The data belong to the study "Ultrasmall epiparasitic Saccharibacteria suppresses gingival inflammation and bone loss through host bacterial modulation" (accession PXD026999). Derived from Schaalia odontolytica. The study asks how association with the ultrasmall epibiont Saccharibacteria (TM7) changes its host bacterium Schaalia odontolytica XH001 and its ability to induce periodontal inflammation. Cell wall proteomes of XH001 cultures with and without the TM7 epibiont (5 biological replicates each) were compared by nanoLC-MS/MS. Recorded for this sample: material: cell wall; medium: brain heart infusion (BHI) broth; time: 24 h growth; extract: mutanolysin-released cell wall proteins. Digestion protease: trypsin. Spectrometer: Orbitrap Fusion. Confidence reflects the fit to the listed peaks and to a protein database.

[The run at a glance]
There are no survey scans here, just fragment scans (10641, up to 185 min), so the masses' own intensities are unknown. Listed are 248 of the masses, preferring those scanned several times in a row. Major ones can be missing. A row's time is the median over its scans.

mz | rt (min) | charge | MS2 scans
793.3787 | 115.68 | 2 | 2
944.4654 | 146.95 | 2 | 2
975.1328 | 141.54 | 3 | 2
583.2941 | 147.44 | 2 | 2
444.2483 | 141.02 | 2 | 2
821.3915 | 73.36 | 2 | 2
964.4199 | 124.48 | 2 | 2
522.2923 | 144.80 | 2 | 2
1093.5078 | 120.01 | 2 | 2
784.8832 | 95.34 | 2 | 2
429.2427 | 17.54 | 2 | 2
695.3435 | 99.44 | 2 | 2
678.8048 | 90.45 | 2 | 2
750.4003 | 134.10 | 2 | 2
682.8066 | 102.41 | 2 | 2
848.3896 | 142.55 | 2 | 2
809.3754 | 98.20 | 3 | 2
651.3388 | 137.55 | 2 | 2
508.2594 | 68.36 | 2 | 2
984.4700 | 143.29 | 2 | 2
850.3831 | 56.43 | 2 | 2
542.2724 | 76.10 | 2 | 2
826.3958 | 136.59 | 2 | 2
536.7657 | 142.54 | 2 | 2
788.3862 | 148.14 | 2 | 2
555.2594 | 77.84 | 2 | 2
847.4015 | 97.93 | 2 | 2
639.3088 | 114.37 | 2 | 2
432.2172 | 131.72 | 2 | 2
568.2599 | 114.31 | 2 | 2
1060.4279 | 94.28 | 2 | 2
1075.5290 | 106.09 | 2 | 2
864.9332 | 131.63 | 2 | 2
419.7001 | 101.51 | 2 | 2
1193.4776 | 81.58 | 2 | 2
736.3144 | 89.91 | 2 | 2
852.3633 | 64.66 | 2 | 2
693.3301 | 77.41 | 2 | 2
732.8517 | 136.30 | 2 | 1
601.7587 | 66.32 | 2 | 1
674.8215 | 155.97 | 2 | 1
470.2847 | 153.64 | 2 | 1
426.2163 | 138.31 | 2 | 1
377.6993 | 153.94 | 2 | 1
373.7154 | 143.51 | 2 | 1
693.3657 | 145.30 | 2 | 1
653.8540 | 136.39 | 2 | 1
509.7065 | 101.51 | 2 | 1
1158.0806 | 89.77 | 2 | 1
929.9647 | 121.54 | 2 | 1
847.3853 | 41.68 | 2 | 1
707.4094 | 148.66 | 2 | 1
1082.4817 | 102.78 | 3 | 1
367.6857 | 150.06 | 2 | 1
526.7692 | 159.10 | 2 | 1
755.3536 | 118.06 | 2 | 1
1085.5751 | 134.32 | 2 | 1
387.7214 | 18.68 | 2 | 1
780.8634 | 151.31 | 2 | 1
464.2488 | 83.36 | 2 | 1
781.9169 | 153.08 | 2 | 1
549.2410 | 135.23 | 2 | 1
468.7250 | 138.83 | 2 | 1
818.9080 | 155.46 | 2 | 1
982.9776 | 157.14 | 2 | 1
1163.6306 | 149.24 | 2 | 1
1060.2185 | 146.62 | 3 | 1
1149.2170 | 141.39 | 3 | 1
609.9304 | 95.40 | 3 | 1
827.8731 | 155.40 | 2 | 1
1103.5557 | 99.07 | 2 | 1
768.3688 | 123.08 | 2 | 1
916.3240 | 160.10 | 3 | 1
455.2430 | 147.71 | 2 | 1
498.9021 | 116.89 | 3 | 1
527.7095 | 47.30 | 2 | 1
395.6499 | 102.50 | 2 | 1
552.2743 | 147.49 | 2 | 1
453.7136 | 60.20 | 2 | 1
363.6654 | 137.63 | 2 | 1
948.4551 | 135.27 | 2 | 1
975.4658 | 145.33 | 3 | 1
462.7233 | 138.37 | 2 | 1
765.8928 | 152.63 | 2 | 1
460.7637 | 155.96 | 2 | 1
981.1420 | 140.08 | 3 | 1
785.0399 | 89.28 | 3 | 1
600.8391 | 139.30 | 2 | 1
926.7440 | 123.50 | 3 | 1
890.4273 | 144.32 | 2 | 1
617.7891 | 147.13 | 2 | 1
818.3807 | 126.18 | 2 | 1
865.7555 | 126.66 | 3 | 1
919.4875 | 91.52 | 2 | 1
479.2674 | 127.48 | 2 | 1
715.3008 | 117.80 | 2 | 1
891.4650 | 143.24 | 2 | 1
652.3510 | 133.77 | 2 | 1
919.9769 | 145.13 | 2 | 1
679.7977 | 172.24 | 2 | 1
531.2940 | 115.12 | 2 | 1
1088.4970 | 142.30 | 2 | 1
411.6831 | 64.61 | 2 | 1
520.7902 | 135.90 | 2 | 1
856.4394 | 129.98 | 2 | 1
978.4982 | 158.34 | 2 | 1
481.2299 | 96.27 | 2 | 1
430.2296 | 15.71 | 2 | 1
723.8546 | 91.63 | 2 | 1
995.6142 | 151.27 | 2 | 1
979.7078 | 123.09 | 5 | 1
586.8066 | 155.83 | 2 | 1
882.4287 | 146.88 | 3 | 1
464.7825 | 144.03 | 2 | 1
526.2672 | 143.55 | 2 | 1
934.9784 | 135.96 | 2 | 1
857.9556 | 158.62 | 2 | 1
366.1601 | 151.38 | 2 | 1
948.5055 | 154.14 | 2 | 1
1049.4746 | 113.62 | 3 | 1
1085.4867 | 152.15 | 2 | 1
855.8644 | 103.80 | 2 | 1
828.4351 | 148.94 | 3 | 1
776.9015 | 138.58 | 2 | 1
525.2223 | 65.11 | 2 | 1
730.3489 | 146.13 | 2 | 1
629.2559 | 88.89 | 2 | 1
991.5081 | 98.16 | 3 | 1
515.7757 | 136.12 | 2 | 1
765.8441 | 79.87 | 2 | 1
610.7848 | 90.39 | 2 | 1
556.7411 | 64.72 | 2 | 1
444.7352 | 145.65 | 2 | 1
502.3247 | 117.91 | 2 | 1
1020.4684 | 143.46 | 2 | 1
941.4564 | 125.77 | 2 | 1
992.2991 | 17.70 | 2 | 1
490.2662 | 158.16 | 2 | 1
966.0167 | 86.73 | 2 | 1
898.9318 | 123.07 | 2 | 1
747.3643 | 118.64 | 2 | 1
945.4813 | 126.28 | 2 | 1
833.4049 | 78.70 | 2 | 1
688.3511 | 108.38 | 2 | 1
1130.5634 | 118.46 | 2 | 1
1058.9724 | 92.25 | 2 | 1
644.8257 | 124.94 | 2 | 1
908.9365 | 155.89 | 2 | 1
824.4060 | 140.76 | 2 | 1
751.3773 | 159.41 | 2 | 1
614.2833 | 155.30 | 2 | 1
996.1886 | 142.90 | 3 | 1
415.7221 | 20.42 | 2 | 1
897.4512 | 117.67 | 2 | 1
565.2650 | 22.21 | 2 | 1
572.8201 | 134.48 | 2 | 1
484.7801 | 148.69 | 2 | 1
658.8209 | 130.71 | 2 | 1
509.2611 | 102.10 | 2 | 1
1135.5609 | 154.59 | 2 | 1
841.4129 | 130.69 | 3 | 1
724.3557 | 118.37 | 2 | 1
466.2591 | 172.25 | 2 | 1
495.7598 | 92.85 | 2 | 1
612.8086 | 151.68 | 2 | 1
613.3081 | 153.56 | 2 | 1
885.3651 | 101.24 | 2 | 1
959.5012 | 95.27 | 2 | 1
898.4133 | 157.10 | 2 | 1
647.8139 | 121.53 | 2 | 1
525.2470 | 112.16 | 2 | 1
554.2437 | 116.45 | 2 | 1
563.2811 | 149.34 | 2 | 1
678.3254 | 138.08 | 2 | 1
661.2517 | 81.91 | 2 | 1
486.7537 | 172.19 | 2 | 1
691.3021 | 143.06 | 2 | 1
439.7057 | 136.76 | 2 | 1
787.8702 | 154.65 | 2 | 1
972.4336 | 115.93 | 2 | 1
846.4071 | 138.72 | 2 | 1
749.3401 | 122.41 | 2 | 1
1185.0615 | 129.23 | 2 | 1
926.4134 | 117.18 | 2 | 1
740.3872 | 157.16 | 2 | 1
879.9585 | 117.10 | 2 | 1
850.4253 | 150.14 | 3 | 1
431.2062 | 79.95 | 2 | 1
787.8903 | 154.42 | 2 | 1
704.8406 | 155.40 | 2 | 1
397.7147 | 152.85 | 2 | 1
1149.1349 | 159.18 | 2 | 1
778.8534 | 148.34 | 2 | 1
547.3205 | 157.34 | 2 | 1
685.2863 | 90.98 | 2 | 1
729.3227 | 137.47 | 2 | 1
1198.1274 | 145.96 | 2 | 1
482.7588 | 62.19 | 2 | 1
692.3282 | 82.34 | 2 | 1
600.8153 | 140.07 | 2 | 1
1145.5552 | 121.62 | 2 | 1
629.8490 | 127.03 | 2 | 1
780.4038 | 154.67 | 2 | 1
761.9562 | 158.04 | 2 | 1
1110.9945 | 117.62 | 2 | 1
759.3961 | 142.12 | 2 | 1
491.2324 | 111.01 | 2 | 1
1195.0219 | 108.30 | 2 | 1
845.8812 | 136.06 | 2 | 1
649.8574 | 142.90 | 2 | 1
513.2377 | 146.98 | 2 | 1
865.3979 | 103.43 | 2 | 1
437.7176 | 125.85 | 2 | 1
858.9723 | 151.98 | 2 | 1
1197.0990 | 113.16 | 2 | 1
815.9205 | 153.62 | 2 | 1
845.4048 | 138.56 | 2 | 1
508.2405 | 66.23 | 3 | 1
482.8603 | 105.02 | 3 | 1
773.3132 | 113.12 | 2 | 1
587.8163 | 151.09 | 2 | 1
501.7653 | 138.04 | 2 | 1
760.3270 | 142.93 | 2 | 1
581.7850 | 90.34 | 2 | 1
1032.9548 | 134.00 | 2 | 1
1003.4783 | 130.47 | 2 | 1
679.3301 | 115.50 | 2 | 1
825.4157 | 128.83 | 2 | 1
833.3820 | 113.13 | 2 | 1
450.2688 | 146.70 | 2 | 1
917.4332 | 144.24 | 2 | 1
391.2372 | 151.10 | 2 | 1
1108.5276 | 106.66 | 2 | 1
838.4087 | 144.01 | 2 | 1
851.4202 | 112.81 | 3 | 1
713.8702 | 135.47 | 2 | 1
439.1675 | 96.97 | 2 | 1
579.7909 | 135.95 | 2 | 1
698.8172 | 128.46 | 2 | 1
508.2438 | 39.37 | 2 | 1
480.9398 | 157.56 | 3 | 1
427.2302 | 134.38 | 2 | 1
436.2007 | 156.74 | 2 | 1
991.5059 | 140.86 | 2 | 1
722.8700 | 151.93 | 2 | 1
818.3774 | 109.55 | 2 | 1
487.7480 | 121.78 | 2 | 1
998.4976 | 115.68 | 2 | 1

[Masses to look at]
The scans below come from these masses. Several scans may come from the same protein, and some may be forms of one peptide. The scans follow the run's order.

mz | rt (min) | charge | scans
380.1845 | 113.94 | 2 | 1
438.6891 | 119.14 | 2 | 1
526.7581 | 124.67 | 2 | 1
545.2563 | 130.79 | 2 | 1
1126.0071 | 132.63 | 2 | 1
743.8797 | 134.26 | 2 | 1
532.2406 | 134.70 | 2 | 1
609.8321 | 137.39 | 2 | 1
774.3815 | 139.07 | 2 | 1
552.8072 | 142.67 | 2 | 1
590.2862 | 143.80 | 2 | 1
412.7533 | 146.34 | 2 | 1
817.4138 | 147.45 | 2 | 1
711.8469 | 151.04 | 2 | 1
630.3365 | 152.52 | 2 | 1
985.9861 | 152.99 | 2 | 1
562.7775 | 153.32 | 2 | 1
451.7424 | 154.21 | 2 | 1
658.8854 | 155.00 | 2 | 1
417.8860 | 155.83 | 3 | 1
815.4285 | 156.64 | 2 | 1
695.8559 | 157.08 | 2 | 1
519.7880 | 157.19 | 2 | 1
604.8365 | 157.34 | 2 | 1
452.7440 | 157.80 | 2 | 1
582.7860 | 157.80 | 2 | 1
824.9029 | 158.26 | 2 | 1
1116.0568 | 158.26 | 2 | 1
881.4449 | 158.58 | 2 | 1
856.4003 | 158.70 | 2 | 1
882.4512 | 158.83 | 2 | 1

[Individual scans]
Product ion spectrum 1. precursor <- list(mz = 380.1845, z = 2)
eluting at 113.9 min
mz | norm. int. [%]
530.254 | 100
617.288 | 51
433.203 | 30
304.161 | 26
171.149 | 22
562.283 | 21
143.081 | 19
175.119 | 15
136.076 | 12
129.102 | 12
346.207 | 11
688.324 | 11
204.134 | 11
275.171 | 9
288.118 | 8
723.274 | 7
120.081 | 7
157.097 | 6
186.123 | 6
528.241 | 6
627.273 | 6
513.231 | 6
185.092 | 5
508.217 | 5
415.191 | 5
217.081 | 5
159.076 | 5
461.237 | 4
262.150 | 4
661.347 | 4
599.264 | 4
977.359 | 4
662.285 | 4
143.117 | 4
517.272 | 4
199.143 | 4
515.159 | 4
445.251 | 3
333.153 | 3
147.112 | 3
Assignments: 143.081 -> b2 | 157.097 -> int(SP-CO) | 159.076 -> int(AS) | 175.119 -> y1 | 185.092 -> int(SP) | 304.161 -> y2 | 415.191 -> y3-H2O | 433.203 -> y3 | 513.231 -> y4-NH3 | 530.254 -> y4 | 617.288 -> y5 | 688.324 -> y6
Interpretation: AASPEER 99%

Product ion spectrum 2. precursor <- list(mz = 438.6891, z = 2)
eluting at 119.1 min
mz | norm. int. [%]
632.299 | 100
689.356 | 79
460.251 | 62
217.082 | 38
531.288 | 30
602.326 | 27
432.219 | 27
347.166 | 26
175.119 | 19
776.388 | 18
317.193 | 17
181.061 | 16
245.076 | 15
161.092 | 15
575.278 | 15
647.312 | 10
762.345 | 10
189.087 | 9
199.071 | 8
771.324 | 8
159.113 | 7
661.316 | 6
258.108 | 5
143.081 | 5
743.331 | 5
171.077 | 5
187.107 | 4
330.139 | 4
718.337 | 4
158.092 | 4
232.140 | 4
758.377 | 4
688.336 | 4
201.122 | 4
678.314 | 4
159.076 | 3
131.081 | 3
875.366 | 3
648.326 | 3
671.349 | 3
Assignments: 158.092 -> y1-NH3 | 175.119 -> y1 | 217.082 -> a2 | 245.076 -> b2 | 330.139 -> y3-NH3 | 347.166 -> y3 | 460.251 -> y4 | 575.278 -> y5 | 632.299 -> y6 | 743.331 -> y7-H2O
Interpretation: DEGDLGDR 99%

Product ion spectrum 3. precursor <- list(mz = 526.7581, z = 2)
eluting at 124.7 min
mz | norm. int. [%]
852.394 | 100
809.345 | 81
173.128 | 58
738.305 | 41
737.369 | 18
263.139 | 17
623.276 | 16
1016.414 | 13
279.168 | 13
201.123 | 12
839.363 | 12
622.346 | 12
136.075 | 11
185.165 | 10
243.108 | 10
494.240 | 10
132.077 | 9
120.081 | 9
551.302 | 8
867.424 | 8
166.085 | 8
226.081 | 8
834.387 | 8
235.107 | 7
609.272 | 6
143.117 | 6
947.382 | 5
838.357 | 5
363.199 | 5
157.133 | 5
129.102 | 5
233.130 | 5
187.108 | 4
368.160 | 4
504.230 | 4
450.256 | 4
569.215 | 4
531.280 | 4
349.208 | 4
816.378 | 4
Assignments: 129.102 -> y1-H2O | 173.128 -> a2 | 201.123 -> b2 | 349.208 -> y3 | 450.256 -> y4 | 551.302 -> y5 | 622.346 -> y6 | 737.369 -> y7 | 834.387 -> y8-H2O | 852.394 -> y8
Interpretation: SLDDATTTTK 99%

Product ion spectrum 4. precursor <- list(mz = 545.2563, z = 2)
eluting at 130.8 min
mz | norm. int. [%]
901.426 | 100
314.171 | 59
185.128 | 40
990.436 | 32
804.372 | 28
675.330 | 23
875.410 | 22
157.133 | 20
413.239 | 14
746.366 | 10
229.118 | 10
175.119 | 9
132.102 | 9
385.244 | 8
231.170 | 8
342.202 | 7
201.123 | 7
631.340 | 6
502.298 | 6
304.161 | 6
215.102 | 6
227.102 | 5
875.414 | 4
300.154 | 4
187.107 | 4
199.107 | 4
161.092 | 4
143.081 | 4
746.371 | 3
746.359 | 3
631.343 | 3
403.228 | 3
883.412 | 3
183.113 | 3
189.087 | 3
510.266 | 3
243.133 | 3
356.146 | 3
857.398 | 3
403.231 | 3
Assignments: 175.119 -> y1 | 187.107 -> a2 | 215.102 -> b2 | 304.161 -> y2 | 403.231 -> y3 | 502.298 -> y4 | 631.340 -> y5 | 746.366 -> y6 | 857.398 -> y7-H2O | 875.410 -> y7 | 990.436 -> y8
Interpretation: VDEDEVVER 99%

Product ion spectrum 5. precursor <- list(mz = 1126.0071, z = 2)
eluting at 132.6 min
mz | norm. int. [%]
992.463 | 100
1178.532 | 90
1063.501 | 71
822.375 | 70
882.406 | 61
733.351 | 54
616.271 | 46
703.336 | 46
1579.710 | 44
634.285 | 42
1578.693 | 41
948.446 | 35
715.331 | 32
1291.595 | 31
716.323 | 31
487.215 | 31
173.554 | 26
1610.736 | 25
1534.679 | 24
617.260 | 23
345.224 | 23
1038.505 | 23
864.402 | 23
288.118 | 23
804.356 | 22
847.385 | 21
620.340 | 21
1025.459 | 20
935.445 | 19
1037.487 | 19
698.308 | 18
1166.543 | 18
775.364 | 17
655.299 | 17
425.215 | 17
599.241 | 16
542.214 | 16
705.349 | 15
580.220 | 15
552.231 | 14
Assignments: 288.118 -> b3 | 620.340 -> y6 | 698.308 -> b7-H2O | 716.323 -> b7 | 847.385 -> y8-NH3 | 864.402 -> y8 | 935.445 -> y9 | 992.463 -> y10 | 1063.501 -> y11 | 1178.532 -> y12 | 1291.595 -> y13 | 1534.679 -> y15
Interpretation: SAEVEEADQLDAGAEDSSAVTR at M+1 90%

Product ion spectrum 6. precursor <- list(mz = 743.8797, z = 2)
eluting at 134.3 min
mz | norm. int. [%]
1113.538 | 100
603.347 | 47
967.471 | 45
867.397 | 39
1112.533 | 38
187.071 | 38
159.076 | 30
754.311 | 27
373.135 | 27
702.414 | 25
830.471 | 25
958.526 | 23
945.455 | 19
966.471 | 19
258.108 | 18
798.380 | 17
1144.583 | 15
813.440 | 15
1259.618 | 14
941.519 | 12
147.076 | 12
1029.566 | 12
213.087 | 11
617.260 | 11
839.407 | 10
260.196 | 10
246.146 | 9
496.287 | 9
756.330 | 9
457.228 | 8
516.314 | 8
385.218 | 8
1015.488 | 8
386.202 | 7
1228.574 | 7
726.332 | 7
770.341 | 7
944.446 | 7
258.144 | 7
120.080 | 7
Assignments: 258.144 -> y2-NH3 | 385.218 -> y3-H2O | 386.202 -> y3-NH3 | 516.314 -> y4 | 603.347 -> y5 | 702.414 -> y6 | 813.440 -> y7-NH3 | 830.471 -> y7 | 958.526 -> y8 | 1029.566 -> y9 | 1144.583 -> y10 | 1259.618 -> y11
Interpretation: GGLDDAQQVSLQQK 99%

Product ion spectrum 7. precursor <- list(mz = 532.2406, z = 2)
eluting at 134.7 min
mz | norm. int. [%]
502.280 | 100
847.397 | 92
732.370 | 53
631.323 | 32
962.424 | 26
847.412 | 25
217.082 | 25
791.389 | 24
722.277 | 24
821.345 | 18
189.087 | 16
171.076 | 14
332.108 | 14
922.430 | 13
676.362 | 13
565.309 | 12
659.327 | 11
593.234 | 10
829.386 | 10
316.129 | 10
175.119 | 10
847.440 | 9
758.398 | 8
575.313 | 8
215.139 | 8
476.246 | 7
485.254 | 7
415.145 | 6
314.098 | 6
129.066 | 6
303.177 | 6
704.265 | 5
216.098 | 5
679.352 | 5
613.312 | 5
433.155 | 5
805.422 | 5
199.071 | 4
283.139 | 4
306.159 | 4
Assignments: 175.119 -> y1 | 189.087 -> a2 | 199.071 -> b2-H2O | 217.082 -> b2 | 306.159 -> y2 | 314.098 -> b3-H2O | 332.108 -> b3 | 415.145 -> b4-H2O | 433.155 -> b4 | 485.254 -> y4-NH3 | 502.280 -> y4 | 613.312 -> y5-H2O | 631.323 -> y5 | 732.370 -> y6 | 829.386 -> y7-H2O | 847.397 -> y7 | 962.424 -> y8
Interpretation: TDDTEPVMR 99%

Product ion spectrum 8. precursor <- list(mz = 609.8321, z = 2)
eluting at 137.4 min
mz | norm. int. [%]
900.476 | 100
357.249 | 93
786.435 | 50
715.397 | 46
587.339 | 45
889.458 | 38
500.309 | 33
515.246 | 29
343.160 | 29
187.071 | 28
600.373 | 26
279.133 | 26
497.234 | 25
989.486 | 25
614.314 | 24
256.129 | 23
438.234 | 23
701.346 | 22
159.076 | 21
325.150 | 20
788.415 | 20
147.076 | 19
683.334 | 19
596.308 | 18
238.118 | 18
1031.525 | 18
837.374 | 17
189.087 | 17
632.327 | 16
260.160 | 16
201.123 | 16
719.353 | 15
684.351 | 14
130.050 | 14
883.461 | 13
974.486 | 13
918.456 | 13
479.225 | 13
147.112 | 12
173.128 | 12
Assignments: 189.087 -> b2 | 238.118 -> int(SPA-H2O) | 256.129 -> int(SPA) | 343.160 -> b4-H2O | 500.309 -> y5 | 515.246 -> b6-H2O | 587.339 -> y6 | 614.314 -> b7-H2O | 632.327 -> b7 | 701.346 -> b8-H2O | 719.353 -> b8 | 974.486 -> b11
Interpretation: STTATAVSPASLL 85%

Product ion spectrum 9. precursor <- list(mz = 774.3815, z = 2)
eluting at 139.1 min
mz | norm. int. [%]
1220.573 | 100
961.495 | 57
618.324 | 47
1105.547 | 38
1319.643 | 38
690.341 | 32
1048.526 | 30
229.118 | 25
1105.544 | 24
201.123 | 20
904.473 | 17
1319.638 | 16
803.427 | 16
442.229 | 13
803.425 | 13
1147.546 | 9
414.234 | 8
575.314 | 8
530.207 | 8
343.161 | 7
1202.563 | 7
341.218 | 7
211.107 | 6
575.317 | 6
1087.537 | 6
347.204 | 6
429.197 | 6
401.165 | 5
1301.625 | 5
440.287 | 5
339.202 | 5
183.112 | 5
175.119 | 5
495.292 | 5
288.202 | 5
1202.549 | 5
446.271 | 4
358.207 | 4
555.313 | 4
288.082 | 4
Assignments: 175.119 -> y1 | 201.123 -> a2 | 211.107 -> b2-H2O | 229.118 -> b2 | 347.204 -> y3 | 446.271 -> y4 | 575.314 -> y5 | 690.341 -> y6 | 803.425 -> y7 | 904.473 -> y8 | 961.495 -> y9 | 1048.526 -> y10 | 1087.537 -> y11-H2O | 1105.547 -> y11 | 1202.563 -> y12-H2O | 1220.573 -> y12 | 1301.625 -> y13-H2O | 1319.643 -> y13
Interpretation: EVVDGSGTIDEVTAR 99%

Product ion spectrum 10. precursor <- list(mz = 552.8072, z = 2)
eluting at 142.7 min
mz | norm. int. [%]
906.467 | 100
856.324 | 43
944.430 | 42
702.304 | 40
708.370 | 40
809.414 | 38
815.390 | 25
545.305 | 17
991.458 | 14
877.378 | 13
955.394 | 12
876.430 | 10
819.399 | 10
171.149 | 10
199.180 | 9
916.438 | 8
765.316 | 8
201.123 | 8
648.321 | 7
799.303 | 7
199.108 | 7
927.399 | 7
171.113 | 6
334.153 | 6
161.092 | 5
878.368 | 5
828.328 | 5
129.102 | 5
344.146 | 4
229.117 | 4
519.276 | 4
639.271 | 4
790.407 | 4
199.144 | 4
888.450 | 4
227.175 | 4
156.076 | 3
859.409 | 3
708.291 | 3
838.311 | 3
Assignments: 129.102 -> y1-H2O | 171.149 -> a2 | 199.144 -> b2 | 545.305 -> y6 | 708.370 -> y7 | 809.414 -> y8 | 888.450 -> y9-H2O | 906.467 -> y9
Interpretation: VVPTYGGGNLK 85%

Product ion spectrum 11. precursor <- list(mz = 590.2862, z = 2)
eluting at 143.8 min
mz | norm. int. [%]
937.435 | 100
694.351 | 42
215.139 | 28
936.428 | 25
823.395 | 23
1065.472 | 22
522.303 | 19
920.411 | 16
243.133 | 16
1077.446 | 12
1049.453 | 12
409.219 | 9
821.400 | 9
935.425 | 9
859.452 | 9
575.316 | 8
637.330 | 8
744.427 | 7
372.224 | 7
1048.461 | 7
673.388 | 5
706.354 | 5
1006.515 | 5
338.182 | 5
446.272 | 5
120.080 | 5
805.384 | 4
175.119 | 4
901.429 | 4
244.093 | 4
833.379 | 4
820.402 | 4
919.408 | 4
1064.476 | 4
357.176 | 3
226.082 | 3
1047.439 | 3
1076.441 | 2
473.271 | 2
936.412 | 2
Assignments: 175.119 -> y1 | 215.139 -> a2 | 226.082 -> int(EN-H2O) | 243.133 -> b2 | 244.093 -> int(EN) | 338.182 -> y2 | 357.176 -> b3 | 409.219 -> y3 | 522.303 -> y4 | 637.330 -> y5 | 694.351 -> y6 | 805.384 -> y7-H2O | 823.395 -> y7 | 920.411 -> y8-NH3 | 937.435 -> y8 | 1048.461 -> y9-H2O | 1049.453 -> y9-NH3
Interpretation: LENEGDLAYR 99%

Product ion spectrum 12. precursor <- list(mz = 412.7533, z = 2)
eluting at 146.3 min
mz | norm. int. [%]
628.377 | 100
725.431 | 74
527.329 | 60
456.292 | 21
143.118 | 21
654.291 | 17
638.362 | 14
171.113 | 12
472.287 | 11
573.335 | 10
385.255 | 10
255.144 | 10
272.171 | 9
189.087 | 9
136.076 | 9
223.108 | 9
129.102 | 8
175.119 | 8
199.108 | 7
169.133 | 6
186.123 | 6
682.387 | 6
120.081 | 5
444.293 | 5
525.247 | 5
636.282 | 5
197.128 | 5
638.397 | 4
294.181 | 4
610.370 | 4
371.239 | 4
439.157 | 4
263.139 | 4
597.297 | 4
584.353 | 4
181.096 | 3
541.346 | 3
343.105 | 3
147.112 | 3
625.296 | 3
Assignments: 169.133 -> a2 | 171.113 -> int(PT-CO) | 175.119 -> y1 | 181.096 -> int(PT-H2O) | 197.128 -> b2 | 199.108 -> int(PT) | 255.144 -> y2-NH3 | 272.171 -> y2 | 385.255 -> y3 | 456.292 -> y4 | 527.329 -> y5 | 610.370 -> y6-H2O | 628.377 -> y6 | 725.431 -> y7
Interpretation: VPTAAIPR 99%

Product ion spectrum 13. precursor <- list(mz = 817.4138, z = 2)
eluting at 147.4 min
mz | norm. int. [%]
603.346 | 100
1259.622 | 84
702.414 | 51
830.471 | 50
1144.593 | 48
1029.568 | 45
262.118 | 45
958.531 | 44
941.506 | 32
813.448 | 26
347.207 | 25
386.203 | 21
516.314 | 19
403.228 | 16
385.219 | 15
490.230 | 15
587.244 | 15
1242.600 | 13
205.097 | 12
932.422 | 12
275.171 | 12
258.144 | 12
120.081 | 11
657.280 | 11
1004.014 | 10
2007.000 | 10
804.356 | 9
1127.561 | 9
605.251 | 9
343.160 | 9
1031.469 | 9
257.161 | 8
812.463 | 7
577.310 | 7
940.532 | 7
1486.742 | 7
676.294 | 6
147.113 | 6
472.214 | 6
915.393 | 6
Relative to scan 6, the neutral mass is about 147.07 Da heavier. Shared peaks include that scan's y4, y5, y6, y7, y8, y9, y10 and y11.
Assignments: 120.081 -> imm F | 147.113 -> y1 | 205.097 -> b2 | 257.161 -> y2-H2O | 258.144 -> y2-NH3 | 262.118 -> b3 | 275.171 -> y2 | 343.160 -> int(GGLD) | 385.219 -> y3-H2O | 386.203 -> y3-NH3 | 403.228 -> y3 | 472.214 -> b5-H2O | 490.230 -> b5 | 516.314 -> y4 | 587.244 -> b6-H2O | 603.346 -> y5 | 605.251 -> b6 | 676.294 -> b7 | 702.414 -> y6 | 804.356 -> b8 | 812.463 -> y7-H2O | 813.448 -> y7-NH3 | 830.471 -> y7 | 941.506 -> y8-NH3 | 958.531 -> y8 | 1029.568 -> y9 | 1031.469 -> b10 | 1127.561 -> y10-NH3 | 1144.593 -> y10 | 1242.600 -> y11-NH3 | 1259.622 -> y11 | 1486.742 -> y14
Interpretation: FGGLDDAQQVSLQQK 99%

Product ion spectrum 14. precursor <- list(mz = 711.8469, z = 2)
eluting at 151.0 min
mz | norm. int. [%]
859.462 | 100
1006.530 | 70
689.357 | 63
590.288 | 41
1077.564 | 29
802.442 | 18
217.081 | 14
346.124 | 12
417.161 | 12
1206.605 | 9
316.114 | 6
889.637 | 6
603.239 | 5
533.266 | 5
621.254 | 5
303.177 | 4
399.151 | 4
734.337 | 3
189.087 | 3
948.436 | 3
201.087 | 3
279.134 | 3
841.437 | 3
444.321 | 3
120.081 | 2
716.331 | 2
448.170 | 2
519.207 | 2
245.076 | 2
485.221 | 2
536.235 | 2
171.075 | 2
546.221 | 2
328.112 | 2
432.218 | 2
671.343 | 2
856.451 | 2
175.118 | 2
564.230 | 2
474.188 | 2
Assignments: 120.081 -> imm F | 175.118 -> y1 | 189.087 -> a2 | 201.087 -> int(EA) | 217.081 -> b2 | 245.076 -> int(DE) | 303.177 -> y3 | 316.114 -> int(DEA) | 328.112 -> b3-H2O | 346.124 -> b3 | 399.151 -> b4-H2O | 417.161 -> b4 | 432.218 -> y4 | 533.266 -> y5 | 536.235 -> a5 | 546.221 -> b5-H2O | 564.230 -> b5 | 590.288 -> y6 | 603.239 -> b6-H2O | 621.254 -> b6 | 671.343 -> y7-H2O | 689.357 -> y7 | 734.337 -> b7 | 802.442 -> y8 | 859.462 -> y9 | 1006.530 -> y10 | 1077.564 -> y11 | 1206.605 -> y12
Interpretation: TDEAFGIVGTEGAR 99%

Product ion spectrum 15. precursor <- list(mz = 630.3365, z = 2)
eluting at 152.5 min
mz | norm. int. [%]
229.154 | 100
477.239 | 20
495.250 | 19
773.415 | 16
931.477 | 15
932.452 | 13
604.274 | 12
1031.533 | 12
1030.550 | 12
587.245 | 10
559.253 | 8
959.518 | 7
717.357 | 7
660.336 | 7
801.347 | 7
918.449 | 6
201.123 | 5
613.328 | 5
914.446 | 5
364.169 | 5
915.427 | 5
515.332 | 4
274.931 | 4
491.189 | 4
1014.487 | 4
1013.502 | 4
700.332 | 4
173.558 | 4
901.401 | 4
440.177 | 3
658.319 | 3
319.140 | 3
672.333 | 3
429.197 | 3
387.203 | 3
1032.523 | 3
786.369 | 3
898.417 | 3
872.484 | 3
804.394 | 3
Assignments: 201.123 -> int(IS) | 229.154 -> y2 | 319.140 -> int(GNF) | 440.177 -> b5-NH3 | 587.245 -> b6-NH3 | 604.274 -> b6 | 700.332 -> b7-NH3 | 717.357 -> b7 | 786.369 -> b8-H2O | 804.394 -> b8 | 914.446 -> b9-H2O | 915.427 -> b9-NH3 | 932.452 -> b9 | 1013.502 -> b10-H2O | 1014.487 -> b10-NH3 | 1031.533 -> b10
Interpretation: IGDGNFISQVPL 90%

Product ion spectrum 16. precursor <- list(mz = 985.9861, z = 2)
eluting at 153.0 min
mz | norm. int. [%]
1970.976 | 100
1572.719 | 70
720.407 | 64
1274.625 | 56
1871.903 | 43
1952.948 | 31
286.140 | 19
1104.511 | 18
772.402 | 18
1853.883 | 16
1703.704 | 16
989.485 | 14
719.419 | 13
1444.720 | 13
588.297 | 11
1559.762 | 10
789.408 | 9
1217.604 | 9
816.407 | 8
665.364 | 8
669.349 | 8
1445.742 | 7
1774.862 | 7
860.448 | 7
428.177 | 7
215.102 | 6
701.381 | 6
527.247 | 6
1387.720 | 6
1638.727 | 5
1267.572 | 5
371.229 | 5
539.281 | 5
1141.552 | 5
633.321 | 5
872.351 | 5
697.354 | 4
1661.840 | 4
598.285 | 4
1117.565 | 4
Assignments: 286.140 -> int(DGI) | 428.177 -> int(PNTD) | 527.247 -> b5 | 598.285 -> int(PNTDGI) | 633.321 -> y5 | 697.354 -> b7 | 789.408 -> y7 | 860.448 -> y8 | 989.485 -> y9 | 1104.511 -> y10 | 1217.604 -> y11 | 1274.625 -> y12 | 1387.720 -> y13 | 1444.720 -> y14 | 1559.762 -> y15 | 1774.862 -> y17 | 1853.883 -> y18-H2O | 1871.903 -> y18 | 1970.976 -> precursor
Interpretation: VPNTDGIGLDEAGVELTDR 99%

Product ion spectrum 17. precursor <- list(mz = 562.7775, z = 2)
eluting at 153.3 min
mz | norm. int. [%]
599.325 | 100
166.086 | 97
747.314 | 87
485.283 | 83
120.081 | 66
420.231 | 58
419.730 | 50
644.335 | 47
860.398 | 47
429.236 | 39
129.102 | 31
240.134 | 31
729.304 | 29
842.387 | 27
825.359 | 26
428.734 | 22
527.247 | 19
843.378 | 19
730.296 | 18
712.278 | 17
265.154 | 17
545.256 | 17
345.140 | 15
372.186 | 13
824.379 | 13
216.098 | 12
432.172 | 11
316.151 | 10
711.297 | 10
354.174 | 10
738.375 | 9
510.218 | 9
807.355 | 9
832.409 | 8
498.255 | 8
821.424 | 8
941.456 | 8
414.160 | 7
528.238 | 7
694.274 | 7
Assignments: 120.081 -> imm F | 166.086 -> y1 | 216.098 -> b2 | 265.154 -> y2 | 316.151 -> int(LSD) | 345.140 -> b3 | 414.160 -> b4-H2O | 429.236 -> int(LSDL) | 432.172 -> b4 | 527.247 -> b5-H2O | 545.256 -> b5 | 729.304 -> b7-H2O | 747.314 -> b7 | 832.409 -> a8 | 842.387 -> b8-H2O | 843.378 -> b8-NH3 | 860.398 -> b8 | 941.456 -> b9-H2O
Interpretation: TNESLSDLVF 99%

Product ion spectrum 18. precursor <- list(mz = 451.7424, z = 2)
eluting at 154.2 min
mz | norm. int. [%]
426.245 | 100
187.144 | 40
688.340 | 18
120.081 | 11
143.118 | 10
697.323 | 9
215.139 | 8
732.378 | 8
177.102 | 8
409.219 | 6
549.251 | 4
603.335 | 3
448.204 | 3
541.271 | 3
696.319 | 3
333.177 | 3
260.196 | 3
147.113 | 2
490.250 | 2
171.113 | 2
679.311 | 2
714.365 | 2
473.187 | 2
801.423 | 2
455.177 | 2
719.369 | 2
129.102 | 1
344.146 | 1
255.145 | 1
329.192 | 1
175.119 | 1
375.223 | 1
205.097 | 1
Assignments: 120.081 -> imm F | 175.119 -> y1 | 187.144 -> a2 | 215.139 -> b2 | 255.145 -> y2-NH3 | 329.192 -> y3 | 409.219 -> y4-NH3 | 426.245 -> y4 | 541.271 -> y5 | 688.340 -> y6 | 801.423 -> y7
Interpretation: TLFDPGPR 99%

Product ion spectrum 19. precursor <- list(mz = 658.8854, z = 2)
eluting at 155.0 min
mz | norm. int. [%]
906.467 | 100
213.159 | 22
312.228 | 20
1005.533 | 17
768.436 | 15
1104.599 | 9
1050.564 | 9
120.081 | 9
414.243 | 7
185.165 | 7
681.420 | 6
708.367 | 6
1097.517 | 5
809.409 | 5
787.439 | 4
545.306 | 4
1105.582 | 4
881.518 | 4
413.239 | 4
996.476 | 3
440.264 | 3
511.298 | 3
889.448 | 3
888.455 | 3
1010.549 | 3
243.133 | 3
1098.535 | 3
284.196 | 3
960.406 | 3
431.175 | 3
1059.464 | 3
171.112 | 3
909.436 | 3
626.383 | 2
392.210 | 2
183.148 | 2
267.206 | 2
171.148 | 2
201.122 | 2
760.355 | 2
Against scan 10, this peptide measures about 212.16 Da heavier. Shared peaks include that scan's y6, y7, y8 and y9.
Assignments: 185.165 -> a2 | 213.159 -> b2 | 312.228 -> b3 | 545.306 -> y6 | 708.367 -> y7 | 809.409 -> y8 | 888.455 -> y9-H2O | 889.448 -> y9-NH3 | 906.467 -> y9 | 1005.533 -> y10 | 1104.599 -> y11
Interpretation: VLVVPTYGGGNLK 99%

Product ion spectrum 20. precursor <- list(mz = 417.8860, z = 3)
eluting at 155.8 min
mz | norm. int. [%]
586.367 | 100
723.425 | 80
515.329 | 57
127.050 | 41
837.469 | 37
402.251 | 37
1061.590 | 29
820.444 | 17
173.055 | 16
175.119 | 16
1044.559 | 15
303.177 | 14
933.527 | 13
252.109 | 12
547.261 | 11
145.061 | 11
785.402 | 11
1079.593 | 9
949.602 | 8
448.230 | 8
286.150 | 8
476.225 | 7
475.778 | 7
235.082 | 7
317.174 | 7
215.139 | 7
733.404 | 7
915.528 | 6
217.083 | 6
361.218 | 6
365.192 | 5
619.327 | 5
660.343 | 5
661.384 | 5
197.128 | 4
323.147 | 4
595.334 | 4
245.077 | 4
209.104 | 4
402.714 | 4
Assignments: 145.061 -> a2 | 173.055 -> b2 | 175.119 -> y1 | 209.104 -> int(HA) | 217.083 -> int(DE-CO) | 245.077 -> int(DE) | 252.109 -> int(NH) | 286.150 -> y2-NH3 | 303.177 -> y2 | 323.147 -> int(NHA) | 365.192 -> int(LNH) | 475.778 -> y8++ | 515.329 -> y4 | 586.367 -> y5 | 723.425 -> y6 | 820.444 -> y7-NH3 | 837.469 -> y7 | 933.527 -> y8-NH3 | 1061.590 -> y9-H2O | 1079.593 -> y9
Interpretation: GDELNHAIVQR 99%

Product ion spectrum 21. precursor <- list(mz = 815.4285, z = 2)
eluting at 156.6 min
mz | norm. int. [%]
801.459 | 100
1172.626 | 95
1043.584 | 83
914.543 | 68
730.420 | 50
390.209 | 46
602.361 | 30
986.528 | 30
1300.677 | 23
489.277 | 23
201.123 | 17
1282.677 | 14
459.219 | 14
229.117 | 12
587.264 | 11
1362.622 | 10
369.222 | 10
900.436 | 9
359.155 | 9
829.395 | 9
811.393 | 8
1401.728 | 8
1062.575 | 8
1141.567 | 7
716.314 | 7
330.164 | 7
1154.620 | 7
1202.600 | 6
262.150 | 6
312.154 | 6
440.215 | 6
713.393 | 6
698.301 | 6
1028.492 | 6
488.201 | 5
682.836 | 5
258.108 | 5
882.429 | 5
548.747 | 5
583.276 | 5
Assignments: 201.123 -> a2 | 229.117 -> b2 | 258.108 -> int(QE) | 262.150 -> y2 | 312.154 -> b3-H2O | 330.164 -> b3 | 359.155 -> int(TQE) | 390.209 -> y4 | 440.215 -> b4-H2O | 488.201 -> int(TQEE) | 489.277 -> y5 | 587.264 -> b5 | 602.361 -> y6 | 698.301 -> b6-H2O | 713.393 -> y7-NH3 | 716.314 -> b6 | 730.420 -> y7 | 801.459 -> y8 | 811.393 -> b7-H2O | 829.395 -> b7 | 882.429 -> b8-H2O | 900.436 -> b8 | 914.543 -> y9 | 1028.492 -> b9 | 1043.584 -> y10 | 1141.567 -> b10 | 1154.620 -> y11-H2O | 1172.626 -> y11 | 1282.677 -> y12-H2O | 1300.677 -> y12 | 1401.728 -> y13
Interpretation: DLTQEELAQLVGASR 99%

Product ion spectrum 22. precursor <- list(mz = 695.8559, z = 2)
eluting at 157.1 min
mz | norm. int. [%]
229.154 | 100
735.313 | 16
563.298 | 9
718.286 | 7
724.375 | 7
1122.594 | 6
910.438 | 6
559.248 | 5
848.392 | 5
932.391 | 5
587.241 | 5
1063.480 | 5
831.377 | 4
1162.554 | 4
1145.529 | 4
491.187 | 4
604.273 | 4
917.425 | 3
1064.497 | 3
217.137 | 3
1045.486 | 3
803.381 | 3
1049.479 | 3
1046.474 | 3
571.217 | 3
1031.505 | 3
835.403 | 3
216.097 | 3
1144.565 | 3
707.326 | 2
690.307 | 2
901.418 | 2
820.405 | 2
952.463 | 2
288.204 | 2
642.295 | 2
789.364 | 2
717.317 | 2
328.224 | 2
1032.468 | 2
Against scan 15, this peptide measures about 131.04 Da heavier. The peaks in common include scan 15's y2. Shifted by that mass: scan 15's b6 to 735.313 (b7 here), b7 to 848.392 (b8 here), b9 to 1063.480 (b10 here), b10 to 1162.554 (b11 here).
Assignments: 216.097 -> int(SQ) | 217.137 -> a2 | 229.154 -> y2 | 328.224 -> y3 | 571.217 -> b6-NH3 | 718.286 -> b7-NH3 | 735.313 -> b7 | 820.405 -> a8 | 831.377 -> b8-NH3 | 848.392 -> b8 | 917.425 -> b9-H2O | 1045.486 -> b10-H2O | 1046.474 -> b10-NH3 | 1063.480 -> b10 | 1144.565 -> b11-H2O | 1145.529 -> b11-NH3 | 1162.554 -> b11
Interpretation: MIGDGNFISQVPL 85%

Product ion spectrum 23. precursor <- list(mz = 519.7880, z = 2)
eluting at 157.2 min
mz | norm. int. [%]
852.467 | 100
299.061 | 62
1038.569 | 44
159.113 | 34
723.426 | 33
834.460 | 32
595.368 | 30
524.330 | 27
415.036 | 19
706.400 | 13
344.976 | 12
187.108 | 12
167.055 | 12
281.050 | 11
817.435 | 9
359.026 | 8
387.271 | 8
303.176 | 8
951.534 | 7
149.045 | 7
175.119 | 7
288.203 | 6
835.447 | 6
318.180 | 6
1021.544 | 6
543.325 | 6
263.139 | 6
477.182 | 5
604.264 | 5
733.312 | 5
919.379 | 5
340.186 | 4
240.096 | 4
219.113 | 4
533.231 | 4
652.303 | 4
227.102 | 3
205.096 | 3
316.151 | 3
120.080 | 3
Assignments: 159.113 -> a2 | 175.119 -> y1 | 187.108 -> b2 | 288.203 -> y2 | 316.151 -> b3 | 387.271 -> y3 | 524.330 -> y4 | 595.368 -> y5 | 652.303 -> b6 | 706.400 -> y6-NH3 | 723.426 -> y6 | 834.460 -> y7-H2O | 835.447 -> y7-NH3 | 852.467 -> y7 | 951.534 -> y8 | 1038.569 -> precursor
Interpretation: SVEQAHVLR 99%

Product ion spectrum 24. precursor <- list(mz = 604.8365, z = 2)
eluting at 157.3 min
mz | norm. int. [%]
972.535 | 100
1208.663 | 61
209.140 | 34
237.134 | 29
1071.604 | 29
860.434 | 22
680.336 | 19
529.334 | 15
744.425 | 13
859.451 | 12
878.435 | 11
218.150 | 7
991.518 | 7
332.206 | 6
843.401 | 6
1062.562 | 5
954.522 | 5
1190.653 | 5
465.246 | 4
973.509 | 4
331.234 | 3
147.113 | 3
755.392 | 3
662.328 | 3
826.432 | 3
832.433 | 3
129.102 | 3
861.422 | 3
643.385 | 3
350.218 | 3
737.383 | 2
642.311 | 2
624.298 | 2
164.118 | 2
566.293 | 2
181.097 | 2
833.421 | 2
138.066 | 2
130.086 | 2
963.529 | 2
Assignments: 129.102 -> y1-H2O | 130.086 -> y1-NH3 | 147.113 -> y1 | 209.140 -> a2 | 218.150 -> y2 | 237.134 -> b2 | 331.234 -> y3 | 332.206 -> b3-H2O | 350.218 -> b3 | 465.246 -> b4 | 529.334 -> y5 | 566.293 -> b5 | 662.328 -> b6-H2O | 680.336 -> b6 | 744.425 -> y7 | 859.451 -> y8 | 860.434 -> b8-H2O | 878.435 -> b8 | 954.522 -> y9-H2O | 963.529 -> a9 | 972.535 -> y9 | 973.509 -> b9-H2O | 991.518 -> b9 | 1062.562 -> b10 | 1071.604 -> y10 | 1208.663 -> precursor
Interpretation: HVLDTNPTLAK 99%

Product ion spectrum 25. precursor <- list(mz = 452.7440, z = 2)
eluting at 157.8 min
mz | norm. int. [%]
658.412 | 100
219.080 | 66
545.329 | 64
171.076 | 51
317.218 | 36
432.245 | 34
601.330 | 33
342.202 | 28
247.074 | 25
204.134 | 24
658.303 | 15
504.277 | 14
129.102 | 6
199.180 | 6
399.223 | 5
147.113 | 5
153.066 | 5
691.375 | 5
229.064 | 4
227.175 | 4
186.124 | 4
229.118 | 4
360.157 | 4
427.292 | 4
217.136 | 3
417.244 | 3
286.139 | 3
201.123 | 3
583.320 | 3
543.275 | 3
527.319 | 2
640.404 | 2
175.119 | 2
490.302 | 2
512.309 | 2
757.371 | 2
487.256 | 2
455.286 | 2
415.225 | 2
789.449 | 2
Assignments: 129.102 -> y1-H2O | 147.113 -> y1 | 186.124 -> y2-H2O | 199.180 -> int(LL-CO) | 201.123 -> int(LD-CO) | 204.134 -> y2 | 219.080 -> a2 | 227.175 -> int(LL) | 229.064 -> b2-H2O | 229.118 -> int(LD) | 247.074 -> b2 | 286.139 -> int(DLG) | 317.218 -> y3 | 342.202 -> int(LLD) | 360.157 -> b3 | 399.223 -> int(LDLG) | 432.245 -> y4 | 455.286 -> int(LLDL) | 527.319 -> y5-H2O | 545.329 -> y5 | 640.404 -> y6-H2O | 658.412 -> y6 | 789.449 -> y7
Interpretation: DMLLDLGK 99%

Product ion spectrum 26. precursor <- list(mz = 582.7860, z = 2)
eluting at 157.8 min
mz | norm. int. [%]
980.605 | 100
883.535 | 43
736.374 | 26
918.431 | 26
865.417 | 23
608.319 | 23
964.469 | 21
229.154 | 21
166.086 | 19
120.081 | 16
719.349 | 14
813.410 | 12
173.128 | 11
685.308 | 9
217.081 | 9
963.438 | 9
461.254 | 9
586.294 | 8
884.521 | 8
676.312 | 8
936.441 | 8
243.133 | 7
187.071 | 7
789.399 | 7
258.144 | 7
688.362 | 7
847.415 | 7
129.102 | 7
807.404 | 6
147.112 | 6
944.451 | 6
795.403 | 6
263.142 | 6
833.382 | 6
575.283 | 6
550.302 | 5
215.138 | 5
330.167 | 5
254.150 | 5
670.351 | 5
Assignments: 120.081 -> imm F | 129.102 -> y1-H2O | 147.112 -> y1 | 187.071 -> b2 | 258.144 -> y2-NH3 | 461.254 -> y3 | 608.319 -> y4 | 719.349 -> y5-NH3 | 736.374 -> y5 | 865.417 -> y6
Interpretation: EGLEQFWQK 99%

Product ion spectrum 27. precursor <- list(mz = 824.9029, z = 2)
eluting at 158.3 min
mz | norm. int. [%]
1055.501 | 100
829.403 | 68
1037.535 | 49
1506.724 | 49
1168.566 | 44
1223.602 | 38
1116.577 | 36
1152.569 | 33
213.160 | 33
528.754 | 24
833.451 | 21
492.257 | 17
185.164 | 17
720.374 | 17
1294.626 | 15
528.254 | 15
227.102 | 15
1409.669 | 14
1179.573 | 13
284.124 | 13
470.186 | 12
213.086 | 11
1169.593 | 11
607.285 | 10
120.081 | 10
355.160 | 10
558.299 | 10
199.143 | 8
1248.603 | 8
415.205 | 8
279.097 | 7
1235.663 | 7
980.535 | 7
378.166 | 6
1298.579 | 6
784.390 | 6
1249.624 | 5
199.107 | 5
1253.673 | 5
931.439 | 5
Assignments: 120.081 -> imm F | 284.124 -> int(APD) | 355.160 -> b4 | 470.186 -> int(PDAAD) | 492.257 -> y4 | 607.285 -> y5 | 720.374 -> y6 | 833.451 -> y7 | 980.535 -> y8 | 1037.535 -> y9 | 1152.569 -> y10 | 1223.602 -> y11 | 1294.626 -> y12 | 1409.669 -> y13 | 1506.724 -> y14
Interpretation: AAPDAADGFLLDGYPR 99%

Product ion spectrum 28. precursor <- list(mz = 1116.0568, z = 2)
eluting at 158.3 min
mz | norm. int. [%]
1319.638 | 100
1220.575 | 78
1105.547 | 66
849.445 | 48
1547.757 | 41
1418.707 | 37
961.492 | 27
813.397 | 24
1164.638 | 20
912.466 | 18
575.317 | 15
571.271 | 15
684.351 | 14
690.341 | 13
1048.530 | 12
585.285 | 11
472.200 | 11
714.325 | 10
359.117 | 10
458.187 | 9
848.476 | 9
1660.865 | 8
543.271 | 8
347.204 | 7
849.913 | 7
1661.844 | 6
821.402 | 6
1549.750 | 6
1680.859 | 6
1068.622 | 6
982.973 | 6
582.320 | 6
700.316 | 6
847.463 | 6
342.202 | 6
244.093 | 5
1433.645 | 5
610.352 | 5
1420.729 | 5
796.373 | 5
Compared with scan 9, the neutral mass is about 683.35 Da heavier. Recurring here: scan 9's y3, y5, y6, y9, y10, y11, y12 and y13. Shifted by that mass: that scan's b2 to 912.466 (b8 here).
Assignments: 244.093 -> int(DQ) | 342.202 -> int(DLL) | 347.204 -> y3 | 359.117 -> int(DQD) | 458.187 -> b4 | 472.200 -> int(DQDL) | 571.271 -> b5 | 575.317 -> y5 | 684.351 -> b6 | 690.341 -> y6 | 796.373 -> b7-NH3 | 813.397 -> b7 | 912.466 -> b8 | 961.492 -> y9 | 1048.530 -> y10 | 1105.547 -> y11 | 1220.575 -> y12 | 1319.638 -> y13 | 1418.707 -> y14 | 1547.757 -> y15
Interpretation: VDQDLLEVVDGSGTIDEVTAR 99%

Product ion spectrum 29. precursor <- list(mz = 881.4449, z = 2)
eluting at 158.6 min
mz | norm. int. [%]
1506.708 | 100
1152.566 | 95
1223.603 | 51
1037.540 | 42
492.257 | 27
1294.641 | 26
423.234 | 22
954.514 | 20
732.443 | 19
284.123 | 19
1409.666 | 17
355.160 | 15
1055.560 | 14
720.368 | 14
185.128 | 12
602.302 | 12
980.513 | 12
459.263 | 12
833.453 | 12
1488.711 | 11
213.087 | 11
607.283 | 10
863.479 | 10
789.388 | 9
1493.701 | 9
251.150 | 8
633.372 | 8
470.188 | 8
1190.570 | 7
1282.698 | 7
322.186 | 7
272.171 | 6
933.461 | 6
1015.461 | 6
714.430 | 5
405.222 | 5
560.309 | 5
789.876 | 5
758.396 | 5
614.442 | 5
Compared with scan 27, the neutral mass is about 113.08 Da heavier. The peaks in common include that scan's y7, y8, y9, y10, y11, y12, y13 and y14.
Assignments: 185.128 -> b2 | 213.087 -> int(PD) | 272.171 -> y2 | 284.123 -> int(APD) | 355.160 -> int(AAPD) | 470.188 -> int(PDAAD) | 492.257 -> y4 | 607.283 -> y5 | 720.368 -> y6 | 789.388 -> y15++ | 833.453 -> y7 | 980.513 -> y8 | 1037.540 -> y9 | 1152.566 -> y10 | 1223.603 -> y11 | 1294.641 -> y12 | 1409.666 -> y13 | 1488.711 -> y14-H2O | 1506.708 -> y14
Interpretation: LAAPDAADGFLLDGYPR 99%

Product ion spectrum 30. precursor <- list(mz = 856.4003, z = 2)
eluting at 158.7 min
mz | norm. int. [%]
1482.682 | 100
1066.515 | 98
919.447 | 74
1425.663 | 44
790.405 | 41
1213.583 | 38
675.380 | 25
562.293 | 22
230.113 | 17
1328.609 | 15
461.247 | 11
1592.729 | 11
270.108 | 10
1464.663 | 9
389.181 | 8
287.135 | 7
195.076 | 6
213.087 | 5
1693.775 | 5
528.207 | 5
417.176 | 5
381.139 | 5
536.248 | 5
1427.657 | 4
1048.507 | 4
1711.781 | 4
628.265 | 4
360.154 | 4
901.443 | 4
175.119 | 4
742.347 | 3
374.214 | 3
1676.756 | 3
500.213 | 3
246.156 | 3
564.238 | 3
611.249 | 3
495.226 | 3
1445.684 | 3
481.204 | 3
Assignments: 175.119 -> y1 | 213.087 -> b2-NH3 | 230.113 -> b2 | 246.156 -> y2 | 270.108 -> b3-NH3 | 287.135 -> b3 | 360.154 -> int(PDF) | 374.214 -> y3 | 417.176 -> int(GPDF) | 461.247 -> y4 | 481.204 -> b5-H2O | 562.293 -> y5 | 628.265 -> b6-H2O | 675.380 -> y6 | 790.405 -> y7 | 901.443 -> y8-H2O | 919.447 -> y8 | 1048.507 -> y9-H2O | 1066.515 -> y9 | 1213.583 -> y10 | 1328.609 -> y11 | 1425.663 -> y12 | 1464.663 -> y13-H2O | 1482.682 -> y13 | 1592.729 -> y14-H2O | 1711.781 -> precursor
Interpretation: TQGPDFFEDLTSQAR 99%

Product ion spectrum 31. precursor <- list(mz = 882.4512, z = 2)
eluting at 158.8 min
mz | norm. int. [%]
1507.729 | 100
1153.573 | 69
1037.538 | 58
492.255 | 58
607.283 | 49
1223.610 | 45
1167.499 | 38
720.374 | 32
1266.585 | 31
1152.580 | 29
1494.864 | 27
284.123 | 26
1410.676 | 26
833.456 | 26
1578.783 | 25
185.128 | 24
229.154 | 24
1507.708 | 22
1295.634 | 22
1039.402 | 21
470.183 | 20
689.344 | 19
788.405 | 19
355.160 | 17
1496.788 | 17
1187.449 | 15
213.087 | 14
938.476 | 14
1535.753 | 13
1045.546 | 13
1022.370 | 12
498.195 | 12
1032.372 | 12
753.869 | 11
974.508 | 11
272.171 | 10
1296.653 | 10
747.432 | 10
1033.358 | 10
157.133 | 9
Assignments: 157.133 -> a2 | 185.128 -> b2 | 272.171 -> y2 | 284.123 -> int(APD) | 355.160 -> int(AAPD) | 492.255 -> y4 | 607.283 -> y5 | 720.374 -> y6 | 753.869 -> y14++ | 833.456 -> y7 | 1037.538 -> y9 | 1152.580 -> y10 | 1223.610 -> y11
Interpretation: LAAPDAADGFLLDGYPR at M+2 99%

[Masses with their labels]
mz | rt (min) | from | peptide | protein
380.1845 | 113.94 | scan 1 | AASPEER | Phosphate transport regulator (Distant homolog of PhoU) (A0A2X0U2P7)
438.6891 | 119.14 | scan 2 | DEGDLGDR | CRP-like cAMP-activated global transcriptional regulator (A0A0V8RYL8)
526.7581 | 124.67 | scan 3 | SLDDATTTTK | Mercuric reductase (A0A0V8RSJ4)
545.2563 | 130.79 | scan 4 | VDEDEVVER | adk
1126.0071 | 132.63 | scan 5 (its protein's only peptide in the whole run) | SAEVEEADQLDAGAEDSSAVTR at M+1 | Nuclease SbcCD subunit C (A0A0V8RSQ0) (rests on one peptide)
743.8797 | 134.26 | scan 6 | GGLDDAQQVSLQQK | CRP-like cAMP-activated global transcriptional regulator (A0A0V8RYL8)
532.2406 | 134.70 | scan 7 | TDDTEPVMR | adk
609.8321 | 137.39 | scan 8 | STTATAVSPASLL | CRP-like cAMP-activated global transcriptional regulator (A0A0V8RYL8)
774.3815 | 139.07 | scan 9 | EVVDGSGTIDEVTAR | adk
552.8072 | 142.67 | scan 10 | VVPTYGGGNLK | nrdI
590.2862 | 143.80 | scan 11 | LENEGDLAYR | Phosphate transport regulator (Distant homolog of PhoU) (A0A2X0U2P7)
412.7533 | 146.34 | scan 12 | VPTAAIPR | Mercuric reductase (A0A0V8RSJ4)
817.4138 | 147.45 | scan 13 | FGGLDDAQQVSLQQK | CRP-like cAMP-activated global transcriptional regulator (A0A0V8RYL8)
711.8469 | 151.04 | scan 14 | TDEAFGIVGTEGAR | Mercuric reductase (A0A0V8RSJ4)
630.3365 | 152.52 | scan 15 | IGDGNFISQVPL | CRP-like cAMP-activated global transcriptional regulator (A0A0V8RYL8)
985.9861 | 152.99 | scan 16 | VPNTDGIGLDEAGVELTDR | Mercuric reductase (A0A0V8RSJ4)
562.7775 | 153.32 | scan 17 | TNESLSDLVF | CRP-like cAMP-activated global transcriptional regulator (A0A0V8RYL8)
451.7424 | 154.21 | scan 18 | TLFDPGPR | CRP-like cAMP-activated global transcriptional regulator (A0A0V8RYL8)
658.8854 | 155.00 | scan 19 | VLVVPTYGGGNLK | nrdI
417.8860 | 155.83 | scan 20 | GDELNHAIVQR | Phosphate transport regulator (Distant homolog of PhoU) (A0A2X0U2P7)
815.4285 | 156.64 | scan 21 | DLTQEELAQLVGASR | CRP-like cAMP-activated global transcriptional regulator (A0A0V8RYL8)
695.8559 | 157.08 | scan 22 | MIGDGNFISQVPL | CRP-like cAMP-activated global transcriptional regulator (A0A0V8RYL8)
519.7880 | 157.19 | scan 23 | SVEQAHVLR | adk
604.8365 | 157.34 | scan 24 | HVLDTNPTLAK | CRP-like cAMP-activated global transcriptional regulator (A0A0V8RYL8)
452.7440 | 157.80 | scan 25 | DMLLDLGK | adk
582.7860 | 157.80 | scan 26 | EGLEQFWQK | nrdI
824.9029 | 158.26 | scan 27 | AAPDAADGFLLDGYPR | adk
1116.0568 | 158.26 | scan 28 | VDQDLLEVVDGSGTIDEVTAR | adk
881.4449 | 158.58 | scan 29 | LAAPDAADGFLLDGYPR | adk
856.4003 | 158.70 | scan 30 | TQGPDFFEDLTSQAR | Phosphate transport regulator (Distant homolog of PhoU) (A0A2X0U2P7)
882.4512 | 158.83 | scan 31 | LAAPDAADGFLLDGYPR at M+2 | adk

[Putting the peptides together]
- Scans 1, 11, 20 and 30: 4 peptides of Phosphate transport regulator (Distant homolog of PhoU) (NCTC9935_00942, A0A2X0U2P7). These scans cover residues 18-32, 46-52, 66-76 and 164-173 of its 221 residues.
- Scans 2, 6, 8, 13, 15, 17, 18, 21, 22 and 24: 10 peptides of CRP-like cAMP-activated global transcriptional regulator (APY09_02145, A0A0V8RYL8). These scans cover residues 1-28, 42-49, 85-105, 114-124, 137-146 and 177-191 of its 227 residues.
- Scans 3, 12, 14 and 16: 4 peptides of Mercuric reductase (APY09_05900, A0A0V8RSJ4). These scans cover residues 69-82, 273-291, 338-347 and 383-390 of its 465 residues.
- Scans 4, 7, 9, 23, 25, 27, 28, 29 and 31: 8 peptides of Adenylate kinase (adk, A0A0V8RY39). These scans cover residues 73-106, 116-124, 135-143 and 161-181 of its 192 residues.
- Scans 10, 19 and 26: 3 peptides of Protein NrdI (nrdI, A0A2I1HYV7). These scans cover residues 44-56 and 124-132 of its 138 residues.